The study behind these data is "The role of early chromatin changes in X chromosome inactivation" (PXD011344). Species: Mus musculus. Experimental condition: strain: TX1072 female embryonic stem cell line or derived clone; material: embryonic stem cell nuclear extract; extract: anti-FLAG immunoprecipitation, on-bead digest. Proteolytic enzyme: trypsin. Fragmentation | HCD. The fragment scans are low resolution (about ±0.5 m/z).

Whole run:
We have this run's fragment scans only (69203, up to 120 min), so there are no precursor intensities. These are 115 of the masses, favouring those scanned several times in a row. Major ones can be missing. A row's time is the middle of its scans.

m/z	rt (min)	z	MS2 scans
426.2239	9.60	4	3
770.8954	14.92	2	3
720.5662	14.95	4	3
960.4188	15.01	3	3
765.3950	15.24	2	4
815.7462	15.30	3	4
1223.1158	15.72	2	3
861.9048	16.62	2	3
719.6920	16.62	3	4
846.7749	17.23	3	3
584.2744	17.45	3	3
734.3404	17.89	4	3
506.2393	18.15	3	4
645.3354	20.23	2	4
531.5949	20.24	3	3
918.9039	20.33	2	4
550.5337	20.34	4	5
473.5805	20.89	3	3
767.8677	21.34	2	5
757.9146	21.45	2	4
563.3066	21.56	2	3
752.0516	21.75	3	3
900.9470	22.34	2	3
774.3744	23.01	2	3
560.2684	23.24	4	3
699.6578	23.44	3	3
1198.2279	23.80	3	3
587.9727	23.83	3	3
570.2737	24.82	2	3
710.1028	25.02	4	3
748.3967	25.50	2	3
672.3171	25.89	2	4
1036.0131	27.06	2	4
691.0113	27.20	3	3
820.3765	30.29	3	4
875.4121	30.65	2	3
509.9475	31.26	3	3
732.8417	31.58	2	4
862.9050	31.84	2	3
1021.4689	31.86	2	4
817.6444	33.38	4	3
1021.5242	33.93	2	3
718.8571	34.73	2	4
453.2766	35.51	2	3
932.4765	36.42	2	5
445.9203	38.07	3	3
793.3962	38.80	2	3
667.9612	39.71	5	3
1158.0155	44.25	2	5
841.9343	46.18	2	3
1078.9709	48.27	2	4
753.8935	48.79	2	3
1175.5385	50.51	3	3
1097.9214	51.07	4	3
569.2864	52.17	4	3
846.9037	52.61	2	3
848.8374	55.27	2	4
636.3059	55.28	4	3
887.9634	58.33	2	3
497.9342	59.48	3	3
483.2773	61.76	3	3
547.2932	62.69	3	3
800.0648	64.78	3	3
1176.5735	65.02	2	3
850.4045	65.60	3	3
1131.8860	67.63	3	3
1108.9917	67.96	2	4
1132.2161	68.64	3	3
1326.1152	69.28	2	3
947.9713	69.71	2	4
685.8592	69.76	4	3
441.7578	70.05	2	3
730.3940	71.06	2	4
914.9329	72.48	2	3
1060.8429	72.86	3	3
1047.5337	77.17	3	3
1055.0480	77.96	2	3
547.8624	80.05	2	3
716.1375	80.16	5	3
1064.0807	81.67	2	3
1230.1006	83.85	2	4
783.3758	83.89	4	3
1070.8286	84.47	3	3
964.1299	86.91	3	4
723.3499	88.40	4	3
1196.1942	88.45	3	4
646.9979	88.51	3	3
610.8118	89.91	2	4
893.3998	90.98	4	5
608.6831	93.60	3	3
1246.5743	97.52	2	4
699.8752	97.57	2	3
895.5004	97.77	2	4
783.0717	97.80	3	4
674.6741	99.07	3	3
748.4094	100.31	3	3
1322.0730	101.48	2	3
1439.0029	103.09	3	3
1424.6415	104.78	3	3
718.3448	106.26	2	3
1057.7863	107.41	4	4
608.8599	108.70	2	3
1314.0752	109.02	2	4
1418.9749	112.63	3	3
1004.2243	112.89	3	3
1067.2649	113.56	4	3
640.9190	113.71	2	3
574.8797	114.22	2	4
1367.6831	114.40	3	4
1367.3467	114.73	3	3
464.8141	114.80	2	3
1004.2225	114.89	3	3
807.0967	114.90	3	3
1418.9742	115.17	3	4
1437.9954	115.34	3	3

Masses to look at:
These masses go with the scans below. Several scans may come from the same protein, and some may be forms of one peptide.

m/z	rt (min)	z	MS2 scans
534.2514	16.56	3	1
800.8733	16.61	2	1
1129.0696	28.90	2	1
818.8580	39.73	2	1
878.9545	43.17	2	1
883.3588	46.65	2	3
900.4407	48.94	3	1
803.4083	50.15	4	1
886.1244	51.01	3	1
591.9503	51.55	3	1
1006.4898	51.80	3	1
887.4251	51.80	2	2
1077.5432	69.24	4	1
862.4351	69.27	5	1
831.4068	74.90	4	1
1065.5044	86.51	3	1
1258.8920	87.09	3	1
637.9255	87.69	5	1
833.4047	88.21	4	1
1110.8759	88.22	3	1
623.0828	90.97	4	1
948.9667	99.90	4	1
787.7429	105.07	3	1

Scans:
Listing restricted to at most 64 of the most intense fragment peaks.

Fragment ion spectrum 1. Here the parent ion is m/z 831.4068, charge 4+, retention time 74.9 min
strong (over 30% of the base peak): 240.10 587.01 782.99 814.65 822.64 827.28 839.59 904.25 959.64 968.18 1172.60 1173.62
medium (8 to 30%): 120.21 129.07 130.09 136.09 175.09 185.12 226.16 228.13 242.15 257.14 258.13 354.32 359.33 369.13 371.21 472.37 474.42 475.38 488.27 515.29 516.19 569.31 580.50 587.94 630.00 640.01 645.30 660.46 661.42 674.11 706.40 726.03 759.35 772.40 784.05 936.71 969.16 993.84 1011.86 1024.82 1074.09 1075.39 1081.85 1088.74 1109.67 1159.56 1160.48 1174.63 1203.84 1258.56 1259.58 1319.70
Fragment matches: imm(F) at 120.21; y1-H2O or b2++ at 129.07; b2-NH3 at 240.10; b2 at 257.14; b3-NH3 at 369.13; y8++ at 474.42; y4 at 475.38; b4-H2O or b8-H2O++ at 515.29; b4-NH3 at 516.19; y10++ at 587.01; b5-NH3 at 645.30; y11++ at 660.46; y12++ at 726.03; b6-H2O at 772.40; y13++ at 782.99; b13-H2O++ at 814.65; prec-H2O++++ at 827.28; y14++ at 839.59; y15++ at 904.25; y16++ at 968.18; y17++ at 1024.82; y18++ at 1074.09; y9 at 1075.39; b9-NH3 at 1159.56; b9-NH3 iso1 at 1160.48; y10 at 1172.60; y10 iso1 at 1173.62; y11 at 1319.70
Sequence: QQEFEQKEEVLQELNMFPQLDDEATRK, probability 0.99

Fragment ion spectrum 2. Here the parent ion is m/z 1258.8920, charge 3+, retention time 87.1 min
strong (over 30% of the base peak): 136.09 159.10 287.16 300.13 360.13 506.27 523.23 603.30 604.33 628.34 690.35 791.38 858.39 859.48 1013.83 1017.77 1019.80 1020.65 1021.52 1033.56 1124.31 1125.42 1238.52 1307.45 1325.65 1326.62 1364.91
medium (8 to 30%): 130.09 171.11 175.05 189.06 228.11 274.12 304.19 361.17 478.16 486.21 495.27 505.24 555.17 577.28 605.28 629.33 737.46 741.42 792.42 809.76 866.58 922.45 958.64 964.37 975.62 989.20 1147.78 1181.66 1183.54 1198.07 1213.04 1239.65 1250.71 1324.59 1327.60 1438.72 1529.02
Fragment matches: imm(Y) at 136.09; imm(W) at 159.10; b2-H2O at 171.11; b2 at 189.06; b3-H2O at 228.11; y2 at 304.19; b4 at 360.13; a5 at 495.27; b5-H2O at 505.24; y4 at 506.27; b5 at 523.23; y5 at 603.30; y5 iso1 at 604.33; y6 at 690.35; b7 at 737.46; y8 at 858.39; y8 iso1 at 859.48; y26+++ at 1013.83; y9 at 1021.52; y24++ at 1364.91
Sequence: STGNYVDFYSAARPYSELN[+0.9840]YETSHYPASPDSWV, probability 0.50 / STGNYVDFYSAARPYSELNYETSHYPASPDSWV picked at isotope +1, probability 0.20 / STGNYVDFYSAAR[+0.9840]PYSELNYETSHYPASPDSWV, probability 0.05 / anything else, probability 0.25

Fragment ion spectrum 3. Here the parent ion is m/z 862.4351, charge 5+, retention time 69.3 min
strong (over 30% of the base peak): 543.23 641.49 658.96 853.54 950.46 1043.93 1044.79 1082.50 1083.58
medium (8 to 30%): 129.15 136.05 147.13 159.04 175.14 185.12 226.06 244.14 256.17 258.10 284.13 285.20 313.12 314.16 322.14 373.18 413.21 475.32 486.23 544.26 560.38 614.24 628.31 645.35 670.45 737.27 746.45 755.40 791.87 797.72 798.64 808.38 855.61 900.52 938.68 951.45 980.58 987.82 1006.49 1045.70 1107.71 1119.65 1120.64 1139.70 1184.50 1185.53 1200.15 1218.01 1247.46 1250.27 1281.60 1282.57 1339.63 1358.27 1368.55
Fragment matches: y1-H2O at 129.15; imm(Y) at 136.05; y1 at 147.13; imm(W) at 159.04; y2-H2O at 226.06; y2 at 244.14; y3-H2O at 313.12; y5 at 475.32; b9++ at 560.38; b5-NH3 at 628.31; y13++ at 641.49; b5 at 645.35; b12++ at 737.27; b6 at 746.45; y10 at 950.46; y10 iso1 at 951.45; b17++ at 987.82; b8 at 1006.49; b18++ at 1043.93; b9 at 1119.65; y12 at 1184.50; y12 iso1 at 1185.53; b21++ at 1250.27; y13 at 1281.60; y13 iso1 at 1282.57; y14 at 1368.55
Sequence: FIREVTPYIKKPSLVSDLPWEGASPQSPSFSGSEDSGSPK picked at isotope +1, probability 0.75 / FIREVTPYIKKPSLVSDLPWEGASPQ[+0.9840]SPSFSGSEDSGSPK, probability 0.10 / anything else, probability 0.15
A deamidated peptide is hard to tell from a heavier isotope of the unmodified one.

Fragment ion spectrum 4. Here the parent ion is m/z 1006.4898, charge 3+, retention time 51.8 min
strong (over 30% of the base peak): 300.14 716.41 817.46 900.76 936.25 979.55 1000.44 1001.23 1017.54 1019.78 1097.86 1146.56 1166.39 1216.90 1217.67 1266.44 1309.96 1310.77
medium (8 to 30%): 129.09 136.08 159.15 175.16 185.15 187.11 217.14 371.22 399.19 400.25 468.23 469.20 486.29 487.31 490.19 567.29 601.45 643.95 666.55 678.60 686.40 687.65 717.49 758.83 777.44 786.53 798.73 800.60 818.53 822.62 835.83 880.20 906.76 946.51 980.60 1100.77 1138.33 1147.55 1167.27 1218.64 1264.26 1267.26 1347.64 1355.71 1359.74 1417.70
Fragment matches: y1 at 175.16; y3-H2O at 371.22; y4 at 490.19; y6 at 716.41; y6 iso1 at 717.49; y7 at 817.46; y7 iso1 at 818.53; y15++ at 822.62; b17++ or y25-H2O+++ at 900.76; y25+++ at 906.76; b18++ at 936.25; y8 at 946.51; y9 at 1017.54; y19++ at 1019.78; y20++ at 1097.86; y10 at 1146.56; y10 iso1 at 1147.55; y21++ at 1166.39; y22++ at 1216.90; y23++ at 1266.44; y24++ at 1309.96; b26-H2O++ at 1355.71; y13 at 1417.70
Sequence: [+43.0058]-AADVSVTHRPPLSPEAEAEAETPETVDR, probability 0.40 / anything else, probability 0.60

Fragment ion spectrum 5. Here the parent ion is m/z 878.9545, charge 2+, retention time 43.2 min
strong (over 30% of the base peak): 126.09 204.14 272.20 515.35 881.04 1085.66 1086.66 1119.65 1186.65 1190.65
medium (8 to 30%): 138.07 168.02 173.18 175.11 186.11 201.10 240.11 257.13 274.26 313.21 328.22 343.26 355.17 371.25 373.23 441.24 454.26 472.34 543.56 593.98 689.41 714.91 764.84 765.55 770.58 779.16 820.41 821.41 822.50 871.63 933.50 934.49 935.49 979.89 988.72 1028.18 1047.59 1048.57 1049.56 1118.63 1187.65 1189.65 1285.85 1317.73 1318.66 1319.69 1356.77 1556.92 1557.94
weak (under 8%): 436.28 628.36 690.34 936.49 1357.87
Fragment matches: a2 at 173.18; y2-H2O at 186.11; b2 at 201.10; y2 at 204.14; b3 at 272.20; b4 at 343.26; y15++ at 779.16; y7 at 822.50; y10 at 1119.65; y11 at 1190.65; b13 at 1317.73; y15 at 1556.92; y15 iso1 at 1557.94
Sequence: Q[+0.9840]AAASHAPSLPERVHGK, probability 0.80 / TEPSGRRGSDELTVPR, probability 0.05
The fragments do not clearly separate these candidates.

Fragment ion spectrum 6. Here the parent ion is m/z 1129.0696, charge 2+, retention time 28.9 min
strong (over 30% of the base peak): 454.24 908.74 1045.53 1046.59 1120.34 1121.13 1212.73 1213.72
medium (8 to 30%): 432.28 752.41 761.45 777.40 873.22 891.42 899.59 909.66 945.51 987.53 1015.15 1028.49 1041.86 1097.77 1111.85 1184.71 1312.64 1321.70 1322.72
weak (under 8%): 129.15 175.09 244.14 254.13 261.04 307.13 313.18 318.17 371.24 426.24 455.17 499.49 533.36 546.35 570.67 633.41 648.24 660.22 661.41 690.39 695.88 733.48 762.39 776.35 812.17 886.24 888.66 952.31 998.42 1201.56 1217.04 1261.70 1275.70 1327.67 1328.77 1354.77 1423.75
Fragment matches: y2-NH3 at 244.14; b2 at 254.13; y2 at 261.04; b3-H2O at 307.13; y3 at 318.17; a4 at 426.24; y4 at 432.28; b4 at 454.24; b4 iso1 at 455.17; b5-H2O at 533.36; y5 at 546.35; y6 at 633.41; y7 at 690.39; a7 at 733.48; b7 at 761.45; b7 iso1 at 762.39; y8 at 777.40; y10 at 891.42; b9 at 945.51; y12-NH3 at 1028.49; y12 at 1045.53; y12 iso1 at 1046.59; prec-H2O++ at 1120.34; a12 at 1184.71; b12 at 1212.73; b12 iso1 at 1213.72; y15 at 1312.64; b15 at 1423.75
Sequence: RPAEPPLPSPAVPGGGSGSNNGNK, probability 0.99

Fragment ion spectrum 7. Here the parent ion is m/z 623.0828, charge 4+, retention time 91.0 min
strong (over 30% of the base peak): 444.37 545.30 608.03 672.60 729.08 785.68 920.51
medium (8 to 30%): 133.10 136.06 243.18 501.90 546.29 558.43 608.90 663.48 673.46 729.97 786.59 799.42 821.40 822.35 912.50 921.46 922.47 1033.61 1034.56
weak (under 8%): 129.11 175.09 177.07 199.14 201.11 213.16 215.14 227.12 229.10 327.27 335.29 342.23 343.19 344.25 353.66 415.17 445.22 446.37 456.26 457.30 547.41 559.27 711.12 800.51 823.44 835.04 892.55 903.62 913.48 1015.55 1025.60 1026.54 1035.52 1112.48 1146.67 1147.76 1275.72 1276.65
Fragment matches: imm(Y) at 136.06; y1 at 175.09; b3 at 327.27; y3 at 335.29; y8++ at 444.37; b4 at 456.26; y9++ at 501.90; y5 at 545.30; y5 iso1 at 546.29; y10++ at 558.43; y11++ at 608.03; y12-H2O++ at 663.48; y12++ at 672.60; y13++ at 729.08; y14++ at 785.68; y7-NH3 at 799.42; y7-NH3 iso1 at 800.51; b7 at 821.40; b7 iso1 at 822.35; y15++ at 835.04; b8 at 920.51; b8 iso1 at 921.46; b9-H2O at 1015.55; b9 at 1033.61; b9 iso1 at 1034.56; b10 at 1146.67; b11 at 1275.72
Sequence: KVVEYSDVILEVLDARDPLGCR, probability 0.99

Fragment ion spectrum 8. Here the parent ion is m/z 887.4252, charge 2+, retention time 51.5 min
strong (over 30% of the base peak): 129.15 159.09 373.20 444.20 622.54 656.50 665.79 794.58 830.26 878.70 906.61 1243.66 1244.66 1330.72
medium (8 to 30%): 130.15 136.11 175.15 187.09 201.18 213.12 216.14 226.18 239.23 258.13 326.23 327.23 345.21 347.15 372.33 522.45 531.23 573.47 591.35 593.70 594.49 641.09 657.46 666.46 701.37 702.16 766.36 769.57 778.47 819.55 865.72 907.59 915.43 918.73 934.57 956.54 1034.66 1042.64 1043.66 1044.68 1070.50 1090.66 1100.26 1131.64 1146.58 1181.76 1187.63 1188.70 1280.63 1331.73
Fragment matches: imm(Y) at 136.11; y1 at 175.15; b2 at 187.09; a3 at 345.21; y3 at 347.15; b3 at 373.20; b4 at 444.20; y9++ at 522.45; b5 at 531.23; y11++ at 622.54; y6 at 656.50; y6 iso1 at 657.46; y12++ at 665.79; y13++ at 701.37; y14++ at 794.58; y7 at 819.55; y15++ at 830.26; prec-H2O++ at 878.70; y8 at 906.61; y8 iso1 at 907.59; y9 at 1043.66; y9 iso1 at 1044.68; y10 at 1146.58; y11 at 1243.66; y11 iso1 at 1244.66; y12 at 1330.72; y12 iso1 at 1331.73
Sequence: DAWASPCHSYPLVATR, probability 0.99

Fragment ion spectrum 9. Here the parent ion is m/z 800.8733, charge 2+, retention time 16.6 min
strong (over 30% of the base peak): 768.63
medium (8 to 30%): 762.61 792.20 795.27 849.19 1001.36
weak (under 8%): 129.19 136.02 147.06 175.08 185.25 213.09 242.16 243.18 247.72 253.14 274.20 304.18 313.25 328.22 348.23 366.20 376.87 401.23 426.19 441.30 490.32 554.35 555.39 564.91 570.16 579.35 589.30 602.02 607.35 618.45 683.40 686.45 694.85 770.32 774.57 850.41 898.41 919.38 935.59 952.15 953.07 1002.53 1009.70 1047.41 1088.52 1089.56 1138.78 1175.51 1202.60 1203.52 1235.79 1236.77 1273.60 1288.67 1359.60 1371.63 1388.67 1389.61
Fragment matches: y1 at 175.08; a2 at 185.25; b2 at 213.09; y2 at 304.18; b3 at 328.22; y3 at 441.30; y4 at 554.35; y5 at 683.40; y12++ at 694.85; y6 at 770.32; prec-H2O++ at 792.20; y7 at 898.41; y8 at 1001.36; y8 iso1 at 1002.53; b10 at 1047.41; y9 at 1088.52; y9 iso1 at 1089.56; y10 at 1202.60; y10 iso1 at 1203.52; y11 at 1273.60; y12-NH3 at 1371.63; y12 at 1388.67; y12 iso1 at 1389.61
Sequence: VLDANSCQSELHER, probability 0.99

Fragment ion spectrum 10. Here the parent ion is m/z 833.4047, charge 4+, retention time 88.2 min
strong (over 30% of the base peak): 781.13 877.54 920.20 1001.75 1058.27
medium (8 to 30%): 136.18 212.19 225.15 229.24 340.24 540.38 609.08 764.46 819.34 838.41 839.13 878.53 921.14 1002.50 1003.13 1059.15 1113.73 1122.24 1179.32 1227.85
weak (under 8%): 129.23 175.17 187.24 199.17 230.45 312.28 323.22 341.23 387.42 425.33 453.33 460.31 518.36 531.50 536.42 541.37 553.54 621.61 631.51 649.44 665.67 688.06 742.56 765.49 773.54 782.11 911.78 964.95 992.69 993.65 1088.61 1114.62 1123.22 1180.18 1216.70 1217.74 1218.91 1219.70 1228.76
Fragment matches: imm(Y) at 136.18; y1 at 175.17; b4++ at 212.19; b2 at 225.15; y6++ at 387.42; y3 at 460.31; b5-H2O at 518.36; b5 at 536.42; b11++ at 609.08; b6 at 649.44; y12++ at 688.06; b7 at 764.46; b7 iso1 at 765.49; y6 at 773.54; y14++ at 781.13; y15++ at 838.41; b8 at 877.54; b8 iso1 at 878.53; y16++ at 920.20; y17++ at 1001.75; y18++ at 1058.27; b10 at 1088.61; y19++ at 1122.24; y20++ at 1179.32; b11 at 1216.70; b11 iso1 at 1217.74; y21++ at 1227.85
Sequence: SHPTILDIPNQLYYDGELQACADVVDRER, probability 0.99

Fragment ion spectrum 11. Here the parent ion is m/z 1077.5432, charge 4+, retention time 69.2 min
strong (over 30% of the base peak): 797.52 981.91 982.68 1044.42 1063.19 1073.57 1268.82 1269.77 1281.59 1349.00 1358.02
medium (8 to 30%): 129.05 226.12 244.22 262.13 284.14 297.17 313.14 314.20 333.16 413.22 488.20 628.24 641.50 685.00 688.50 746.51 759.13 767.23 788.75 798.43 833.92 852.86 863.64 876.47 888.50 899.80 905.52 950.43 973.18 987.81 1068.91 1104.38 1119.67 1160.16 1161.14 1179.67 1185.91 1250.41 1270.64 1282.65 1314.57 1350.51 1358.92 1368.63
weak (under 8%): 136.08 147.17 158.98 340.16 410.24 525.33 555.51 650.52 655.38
Fragment matches: y1-H2O at 129.05; imm(Y) at 136.08; y1 at 147.17; imm(W) at 158.98; y2-H2O at 226.12; y2 at 244.22; y3-H2O at 313.14; y13++ at 641.50; y14++ at 685.00; b11++ at 688.50; b6 at 746.51; y16++ at 797.52; b21+++ at 833.92; y9 at 863.64; y18++ or b23+++ at 876.47; y10 at 950.43; b17++ at 987.81; b18++ at 1044.42; b9 at 1119.67; b20++ at 1185.91; b21++ at 1250.41; y25++ at 1268.82; y13 at 1281.59; y13 iso1 at 1282.65; b23++ at 1314.57; b24-H2O++ at 1349.00; y14-H2O at 1350.51; b24++ at 1358.02; y14 at 1368.63
Sequence: FIREVTPYIKKPSLVSDLPWEGASPQSPSFSGSEDSGSPK, probability 0.90

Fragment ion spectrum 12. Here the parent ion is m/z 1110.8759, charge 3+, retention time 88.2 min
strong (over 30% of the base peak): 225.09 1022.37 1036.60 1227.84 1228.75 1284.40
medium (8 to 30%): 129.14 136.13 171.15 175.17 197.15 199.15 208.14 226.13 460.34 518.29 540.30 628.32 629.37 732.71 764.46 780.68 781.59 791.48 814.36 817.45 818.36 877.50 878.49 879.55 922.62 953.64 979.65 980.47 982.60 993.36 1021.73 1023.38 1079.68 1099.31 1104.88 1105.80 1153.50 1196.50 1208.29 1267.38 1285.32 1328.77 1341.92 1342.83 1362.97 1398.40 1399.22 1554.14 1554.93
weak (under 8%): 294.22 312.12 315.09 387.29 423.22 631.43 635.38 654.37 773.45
Same neutral mass as scan 10, in a different charge state and at about the same time. Recurring here: scan 10's b2, b7, b8, y1, y3, y6, y6++ and y21++.
Fragment matches: imm(Y) at 136.13; y1 at 175.17; a2 at 197.15; b2 at 225.09; a3 at 294.22; y6++ at 387.29; b4 at 423.22; y3 at 460.34; b5-H2O at 518.29; b7 at 764.46; y6 at 773.45; b8 at 877.50; y27+++ at 1036.60; prec-H2O+++ at 1104.88; y21++ at 1227.84; y22++ at 1284.40; y23++ at 1341.92; y24++ at 1398.40; y27++ at 1554.14
Sequence: SHPTILDIPNQLYYDGELQACADVVDRER, probability 0.90

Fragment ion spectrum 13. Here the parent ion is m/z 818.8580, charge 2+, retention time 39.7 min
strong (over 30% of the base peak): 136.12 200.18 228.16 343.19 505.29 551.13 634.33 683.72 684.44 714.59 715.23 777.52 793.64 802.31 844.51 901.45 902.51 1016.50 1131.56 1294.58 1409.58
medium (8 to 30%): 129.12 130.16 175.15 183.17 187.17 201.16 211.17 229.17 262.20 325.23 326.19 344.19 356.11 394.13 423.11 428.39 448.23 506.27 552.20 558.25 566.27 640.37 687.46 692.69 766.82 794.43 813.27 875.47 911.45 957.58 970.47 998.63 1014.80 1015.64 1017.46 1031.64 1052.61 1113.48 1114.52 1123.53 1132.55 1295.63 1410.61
Fragment matches: imm(Y) at 136.12; y1 at 175.15; a2 at 200.18; b2-NH3 at 211.17; b2 at 228.16; y2 at 262.20; b3-H2O at 325.23; b3-NH3 at 326.19; b3 at 343.19; y4 at 448.23; y5 at 505.29; b4 at 506.27; y11++ at 566.27; y6 at 634.33; y8 at 844.51; y9 at 901.45; y9 iso1 at 902.51; y10 at 1016.50; y10 iso1 at 1017.46; y11-H2O at 1113.48; y11 at 1131.56; b10 at 1132.55; y12 at 1294.58; y12 iso1 at 1295.63; y13 at 1409.58; y13 iso1 at 1410.61
Sequence: NLDYDDGPLEGGESR, probability 0.99

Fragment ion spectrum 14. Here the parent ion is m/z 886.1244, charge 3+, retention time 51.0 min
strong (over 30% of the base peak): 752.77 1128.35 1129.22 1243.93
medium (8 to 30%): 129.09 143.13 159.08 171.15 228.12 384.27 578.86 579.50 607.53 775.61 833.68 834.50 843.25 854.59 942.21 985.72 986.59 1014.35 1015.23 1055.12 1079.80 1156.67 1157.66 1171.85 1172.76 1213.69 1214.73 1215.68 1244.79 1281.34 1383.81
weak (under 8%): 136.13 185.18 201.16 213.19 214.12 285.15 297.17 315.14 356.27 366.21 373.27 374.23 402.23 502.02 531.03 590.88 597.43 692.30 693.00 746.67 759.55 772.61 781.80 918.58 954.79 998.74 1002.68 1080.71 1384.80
Fragment matches: y1-H2O at 129.09; a2 at 143.13; b2 at 171.15; b3 at 228.12; b4-H2O at 297.17; b4 at 315.14; y3-NH3 at 356.27; y3 at 373.27; b5-H2O at 384.27; b5 at 402.23; y9++ at 502.02; y11++ at 578.86; y5 at 597.43; y12++ at 607.53; y14++ at 692.30; y23+++ at 752.77; b10-H2O at 843.25; y19++ at 942.21; y20++ at 985.72; y9 at 1002.68; y21++ at 1014.35; y22++ at 1079.80; y23++ at 1128.35; y11 at 1156.67; y11 iso1 at 1157.66; y24++ at 1171.85; y12 at 1213.69; y12 iso1 at 1214.73; y26++ at 1243.93; y14 at 1383.81; y14 iso1 at 1384.80
Sequence: AVGSSPMGSSEGLLGLGPGPNGHSHLLK, probability 0.99

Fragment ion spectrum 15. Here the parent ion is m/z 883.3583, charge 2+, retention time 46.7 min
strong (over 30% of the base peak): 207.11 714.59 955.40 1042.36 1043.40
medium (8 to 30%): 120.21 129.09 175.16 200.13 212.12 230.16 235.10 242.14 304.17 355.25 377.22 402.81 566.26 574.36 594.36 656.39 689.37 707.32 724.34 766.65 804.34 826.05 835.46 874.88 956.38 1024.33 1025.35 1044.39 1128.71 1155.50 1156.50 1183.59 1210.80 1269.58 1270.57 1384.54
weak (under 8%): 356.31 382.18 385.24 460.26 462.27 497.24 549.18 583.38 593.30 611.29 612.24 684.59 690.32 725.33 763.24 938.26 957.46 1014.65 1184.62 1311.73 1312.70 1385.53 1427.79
Fragment matches: b2-H2O at 235.10; b3 at 382.18; b4 at 497.24; b7-NH3 at 707.32; b7 at 724.34; b9-H2O at 938.26; b9 at 956.38; b9 iso1 at 957.46; y9 at 1042.36; y12 at 1269.58; y12 iso1 at 1270.57; y13 at 1384.54; y13 iso1 at 1385.53
Sequence: HDEDAGVECSHQDPNL, probability 0.90

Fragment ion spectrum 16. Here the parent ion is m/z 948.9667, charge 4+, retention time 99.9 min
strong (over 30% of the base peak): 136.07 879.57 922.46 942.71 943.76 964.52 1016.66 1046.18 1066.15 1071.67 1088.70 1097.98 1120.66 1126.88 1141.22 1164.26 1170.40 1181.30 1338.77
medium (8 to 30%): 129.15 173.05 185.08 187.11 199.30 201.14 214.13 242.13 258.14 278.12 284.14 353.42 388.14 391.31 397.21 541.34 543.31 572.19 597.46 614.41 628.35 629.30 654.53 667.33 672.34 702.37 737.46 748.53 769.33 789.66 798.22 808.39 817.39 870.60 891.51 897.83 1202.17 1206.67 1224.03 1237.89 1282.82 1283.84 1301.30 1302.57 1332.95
Fragment matches: y1-H2O at 129.15; a2 at 173.05; b2 at 201.14; b3-H2O at 284.14; b4-H2O at 397.21; y6 at 748.53; y8 at 922.46; y16++ at 942.71; y27+++ at 1016.66; y30+++ at 1126.88; y31+++ at 1164.26; y20++ at 1181.30; y10-NH3 at 1206.67; y21++ at 1237.89; y11 or y23++ at 1338.77
Sequence: LSTIDESGSILSDISFDKTDESLDWDSSLVKNFK picked at isotope +1, probability 0.90

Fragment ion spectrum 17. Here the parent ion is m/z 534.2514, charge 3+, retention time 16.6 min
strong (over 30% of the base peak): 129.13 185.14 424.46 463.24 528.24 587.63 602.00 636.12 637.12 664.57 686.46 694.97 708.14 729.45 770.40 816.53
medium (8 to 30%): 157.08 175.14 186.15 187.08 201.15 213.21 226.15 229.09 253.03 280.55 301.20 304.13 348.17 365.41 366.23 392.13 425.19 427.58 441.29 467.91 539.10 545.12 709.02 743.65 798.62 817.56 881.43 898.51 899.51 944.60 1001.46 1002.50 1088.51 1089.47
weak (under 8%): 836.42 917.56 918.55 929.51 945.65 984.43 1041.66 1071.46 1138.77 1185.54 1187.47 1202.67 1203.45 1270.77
The same neutral mass as scan 9, at another charge and at about the same time. Recurring here: scan 9's y2, y3, y6, y7, y8, y9, y10 and y12++.
Fragment matches: y1-H2O at 157.08; y1 at 175.14; a2 at 185.14; b2 at 213.21; y2 at 304.13; y3 at 441.29; prec-H2O+++ at 528.24; y9++ at 545.12; y10++ at 602.00; y12++ at 694.97; y6 at 770.40; y7-NH3 at 881.43; y7 at 898.51; y7 iso1 at 899.51; y8-NH3 at 984.43; y8 at 1001.46; y8 iso1 at 1002.50; y9-NH3 at 1071.46; y9 at 1088.51; y9 iso1 at 1089.47; y10-NH3 at 1185.54; y10 at 1202.67
Sequence: VLDANSCQSELHER, probability 0.99

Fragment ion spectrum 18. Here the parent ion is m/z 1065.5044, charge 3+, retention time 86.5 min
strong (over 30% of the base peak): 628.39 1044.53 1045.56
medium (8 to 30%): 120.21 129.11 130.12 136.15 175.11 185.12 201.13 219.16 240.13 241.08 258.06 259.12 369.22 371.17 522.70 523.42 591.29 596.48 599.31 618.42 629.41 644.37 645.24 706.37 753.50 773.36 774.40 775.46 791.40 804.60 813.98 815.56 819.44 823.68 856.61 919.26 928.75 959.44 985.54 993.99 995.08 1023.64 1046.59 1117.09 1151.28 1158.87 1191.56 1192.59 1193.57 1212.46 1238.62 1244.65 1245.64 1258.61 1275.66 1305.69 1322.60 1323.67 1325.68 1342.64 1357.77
Compared with scan 1, the neutral mass is about 128.11 Da lighter. Shifted by that mass, divided by the ion's charge: scan 1's y10 to 1044.53 (y9 here), y11 to 1191.56 (y10 here), y11++ to 596.48 (y10++ here).
Fragment matches: imm(F) at 120.21; y1 at 175.11; b2-NH3 at 240.13; y2-NH3 at 259.12; b3-NH3 at 369.22; y5 at 591.29; y10++ at 596.48; b5-H2O at 644.37; y6 at 706.37; b6-NH3 at 773.36; y7 at 819.44; b13++ at 823.68; y9 at 1044.53; y9 iso1 at 1045.56; y10 at 1191.56; y10 iso1 at 1192.59; b10 at 1275.66; y11-NH3 at 1305.69; y11 at 1322.60; y11 iso1 at 1323.67
Sequence: QQEFEQKEEVLQELNMFPQLDDEATR, probability 0.90

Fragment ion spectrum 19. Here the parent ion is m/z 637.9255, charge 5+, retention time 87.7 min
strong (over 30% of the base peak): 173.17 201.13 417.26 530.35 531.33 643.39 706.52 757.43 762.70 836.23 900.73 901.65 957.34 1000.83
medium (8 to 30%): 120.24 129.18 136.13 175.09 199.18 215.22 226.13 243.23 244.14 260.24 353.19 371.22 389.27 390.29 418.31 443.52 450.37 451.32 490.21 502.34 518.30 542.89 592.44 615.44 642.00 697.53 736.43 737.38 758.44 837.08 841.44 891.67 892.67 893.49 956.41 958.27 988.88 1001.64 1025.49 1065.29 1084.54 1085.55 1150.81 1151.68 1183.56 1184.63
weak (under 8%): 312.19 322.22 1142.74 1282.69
Fragment matches: imm(F) at 120.24; a1 or y1-H2O at 129.18; a2 at 260.24; b5++ at 322.22; a3 at 389.27; b3 at 417.26; b3 iso1 at 418.31; y3 at 450.37; y3 iso1 at 451.32; a4 at 502.34; b4 at 530.35; b4 iso1 at 531.33; y8++ at 542.89; y9++ at 592.44; a5 at 615.44; y10++ at 642.00; b5 at 643.39; b6 at 757.43; y12++ at 762.70; y13++ at 836.23; y6 at 841.44; y14-H2O++ at 891.67; y14++ at 900.73; y7 at 956.41; y15++ at 957.34; y16++ at 1000.83; y17++ at 1065.29; y8 at 1084.54; y8 iso1 at 1085.55; y19++ at 1150.81; y9 at 1183.56; y9 iso1 at 1184.63; y10 at 1282.69
Sequence: RMEIINEGNESIEFIQVVKDFEDFRK, probability 0.99

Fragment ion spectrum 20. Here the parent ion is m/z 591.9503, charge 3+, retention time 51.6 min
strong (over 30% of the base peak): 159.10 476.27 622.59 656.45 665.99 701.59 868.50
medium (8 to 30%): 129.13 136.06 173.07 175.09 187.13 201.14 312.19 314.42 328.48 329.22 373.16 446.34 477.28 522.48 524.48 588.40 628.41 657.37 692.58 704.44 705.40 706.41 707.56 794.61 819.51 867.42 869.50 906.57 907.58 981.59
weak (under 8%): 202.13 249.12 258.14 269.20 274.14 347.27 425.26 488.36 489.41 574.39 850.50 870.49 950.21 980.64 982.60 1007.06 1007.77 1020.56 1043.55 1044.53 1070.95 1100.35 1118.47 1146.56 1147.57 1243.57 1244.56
Same neutral mass as scan 8, in a different charge state and at about the same time. Recurring here: that scan's y9, y9++, y10, y11, y11++, y12++, y13++ and y14++.
Fragment matches: imm(Y) at 136.06; imm(W) at 159.10; y1 at 175.09; b2 at 187.13; y2-H2O at 258.14; y3 at 347.27; b3 at 373.16; y4 at 446.34; y9++ at 522.48; y11++ at 622.59; b6 at 628.41; y6 at 656.45; y6 iso1 at 657.37; y12++ at 665.99; y13-H2O++ at 692.58; y13++ at 701.59; b13-H2O++ at 705.40; y14++ at 794.61; y7 at 819.51; b8 at 868.50; b8 iso1 at 869.50; y8 at 906.57; y8 iso1 at 907.58; y9 at 1043.55; y9 iso1 at 1044.53; b10 at 1118.47; y10 at 1146.56; y10 iso1 at 1147.57; y11 at 1243.57; y11 iso1 at 1244.56
Sequence: DAWASPCHSYPLVATR, probability 0.99

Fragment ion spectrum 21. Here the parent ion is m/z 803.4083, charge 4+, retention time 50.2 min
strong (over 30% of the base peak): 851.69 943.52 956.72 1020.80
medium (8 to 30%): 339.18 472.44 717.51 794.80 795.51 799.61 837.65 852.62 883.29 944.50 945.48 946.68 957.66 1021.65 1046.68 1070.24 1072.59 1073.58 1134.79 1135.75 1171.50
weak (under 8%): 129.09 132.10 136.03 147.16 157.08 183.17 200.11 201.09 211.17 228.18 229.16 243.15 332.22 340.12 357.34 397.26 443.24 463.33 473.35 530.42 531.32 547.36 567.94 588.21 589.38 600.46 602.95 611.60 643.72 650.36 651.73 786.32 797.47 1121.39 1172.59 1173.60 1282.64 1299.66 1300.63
Fragment matches: a1 at 129.09; y1 at 132.10; y2-H2O at 243.15; y7++ at 472.44; y10++ at 650.36; y5 at 717.51; b14++ at 794.80; b15++ at 851.69; y7 at 943.52; y7 iso1 at 944.50; b17++ at 956.72; b18++ at 1020.80; b19++ at 1070.24; y8 at 1072.59; y8 iso1 at 1073.58; b20++ at 1134.79; y9 at 1171.50; y9 iso1 at 1172.59; y10-NH3 at 1282.64; y10 at 1299.66; y10 iso1 at 1300.63
Sequence: RHQNLPQEREGEGGLPLQVEPEWRNEL, probability 0.90

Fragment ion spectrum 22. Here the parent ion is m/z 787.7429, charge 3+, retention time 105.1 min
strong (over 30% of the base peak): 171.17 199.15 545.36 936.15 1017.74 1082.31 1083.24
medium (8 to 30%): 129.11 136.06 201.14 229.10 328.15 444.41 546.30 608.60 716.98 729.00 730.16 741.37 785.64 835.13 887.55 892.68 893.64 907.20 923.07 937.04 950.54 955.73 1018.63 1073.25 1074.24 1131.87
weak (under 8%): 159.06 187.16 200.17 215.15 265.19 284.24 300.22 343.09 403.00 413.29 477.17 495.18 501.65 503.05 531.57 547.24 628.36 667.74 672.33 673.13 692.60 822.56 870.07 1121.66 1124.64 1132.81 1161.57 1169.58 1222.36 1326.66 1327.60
Against scan 7, the neutral mass is about 128.10 Da lighter. Recurring here: scan 7's y5, y8++, y12++, y14++ and y15++. Shifted by that mass: that scan's b3 to 199.15 (b2 here), b4 to 328.15 (b3 here).
Fragment matches: imm(Y) at 136.06; a2 at 171.17; b2 at 199.15; a3 at 300.22; b3 at 328.15; y8++ at 444.41; y5 at 545.36; y5 iso1 at 546.30; y12++ at 672.33; y13++ or b13-H2O++ at 729.00; y14++ at 785.64; y15++ at 835.13; y8 at 887.55; y16++ at 892.68; y17++ at 936.15; y18++ at 1017.74; y19-H2O++ at 1073.25; y19++ at 1082.31; y20++ at 1131.87
Sequence: VVEYSDVILEVLDARDPLGCR, probability 0.99

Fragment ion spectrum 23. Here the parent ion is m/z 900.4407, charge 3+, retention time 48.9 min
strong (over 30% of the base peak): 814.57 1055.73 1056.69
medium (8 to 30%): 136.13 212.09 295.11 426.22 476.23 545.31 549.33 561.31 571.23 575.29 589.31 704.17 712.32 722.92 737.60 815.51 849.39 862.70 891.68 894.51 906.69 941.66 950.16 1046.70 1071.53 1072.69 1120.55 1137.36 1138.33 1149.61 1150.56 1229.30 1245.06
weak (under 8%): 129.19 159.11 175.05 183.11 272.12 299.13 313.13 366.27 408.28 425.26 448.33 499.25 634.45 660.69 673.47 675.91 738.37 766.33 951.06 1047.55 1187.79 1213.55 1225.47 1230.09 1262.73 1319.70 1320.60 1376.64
Fragment matches: imm(Y) at 136.13; y1 at 175.05; a2 at 183.11; b5++ at 295.11; b4-H2O at 408.28; y7++ at 425.26; b4 at 426.22; y5 at 549.33; a5 at 561.31; b5-H2O at 571.23; y11++ at 575.29; b5 at 589.31; y22+++ at 704.17; y6 at 712.32; y15++ at 737.60; y17++ at 814.57; y7 at 849.39; y26+++ at 862.70; y19++ at 906.69; y20++ at 950.16; y22-H2O++ at 1046.70; y22++ at 1055.73; b10 at 1071.53; y23++ at 1137.36; y11 at 1149.61; y24++ at 1187.79; b12 at 1225.47; y25++ at 1245.06; y13 at 1319.70; y14 at 1376.64
Sequence: LPNTYPNSPSPGPGGLGGSVHYATMAR picked at isotope +1, probability 0.90

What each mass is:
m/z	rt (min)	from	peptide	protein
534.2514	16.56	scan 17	VLDANSCQSELHER	Mark2
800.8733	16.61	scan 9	VLDANSCQSELHER	Mark2
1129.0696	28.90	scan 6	RPAEPPLPSPAVPGGGSGSNNGNK	Raver1
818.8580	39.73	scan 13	NLDYDDGPLEGGESR	Syde2
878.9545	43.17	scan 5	Q[+0.9840]AAASHAPSLPERVHGK (uncertain)	Ank3, if the peptide is right
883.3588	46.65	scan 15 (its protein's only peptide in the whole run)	HDEDAGVECSHQDPNL	Hhipl1 (rests on one peptide)
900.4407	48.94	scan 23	LPNTYPNSPSPGPGGLGGSVHYATMAR picked at isotope +1	Dock7
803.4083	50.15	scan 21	RHQNLPQEREGEGGLPLQVEPEWRNEL	Mov10
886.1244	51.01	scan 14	AVGSSPMGSSEGLLGLGPGPNGHSHLLK	Raver1
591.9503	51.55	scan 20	DAWASPCHSYPLVATR	Sntb2
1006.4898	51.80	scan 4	[+43.0058]-AADVSVTHRPPLSPEAEAEAETPETVDR (only a guess)	Raver1, if the peptide is right
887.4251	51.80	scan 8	DAWASPCHSYPLVATR	Sntb2
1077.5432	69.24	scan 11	FIREVTPYIKKPSLVSDLPWEGASPQSPSFSGSEDSGSPK	Sntb2
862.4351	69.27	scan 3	FIREVTPYIKKPSLVSDLPWEGASPQSPSFSGSEDSGSPK picked at isotope +1 (uncertain)	Sntb2
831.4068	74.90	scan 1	QQEFEQKEEVLQELNMFPQLDDEATRK	Gnl3l
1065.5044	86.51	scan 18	QQEFEQKEEVLQELNMFPQLDDEATR	Gnl3l
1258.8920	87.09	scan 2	STGNYVDFYSAARPYSELN[+0.9840]YETSHYPASPDSWV (uncertain)	Ctnnd2, if the peptide is right
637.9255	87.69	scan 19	RMEIINEGNESIEFIQVVKDFEDFRK	Racgap1
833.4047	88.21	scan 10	SHPTILDIPNQLYYDGELQACADVVDRER	Mov10
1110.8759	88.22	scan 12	SHPTILDIPNQLYYDGELQACADVVDRER	Mov10
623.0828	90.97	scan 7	KVVEYSDVILEVLDARDPLGCR	Gnl3l
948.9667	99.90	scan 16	LSTIDESGSILSDISFDKTDESLDWDSSLVKNFK picked at isotope +1	Racgap1
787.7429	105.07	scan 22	VVEYSDVILEVLDARDPLGCR	Gnl3l

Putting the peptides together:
- Scans 1, 7, 18 and 22: 4 peptides of Guanine nucleotide-binding protein-like 3-like protein (Gnl3l, Q6PGG6). These scans cover residues 89-115 and 123-144 of its 577 residues.
- Scans 3, 8, 11 and 20: 2 peptides of Beta-2-syntrophin (Sntb2, Q61235). These scans cover residues 176-215 and 348-363 of its 520 residues.
- Scans 6 and 14: 2 peptides of Ribonucleoprotein PTB-binding 1 (Raver1, Q9CW46). These scans cover residues 543-566 and 673-700 of its 748 residues. Scan 4 may belong here too.
- Scans 10, 12 and 21: 2 peptides of Putative helicase MOV-10 (Mov10, P23249). These scans cover residues 735-763 and 978-1004 of its 1004 residues.
- Scans 16 and 19: 2 peptides of Rac GTPase-activating protein 1 (Racgap1, Q9WVM1). These scans cover residues 18-43 and 144-177 of its 628 residues.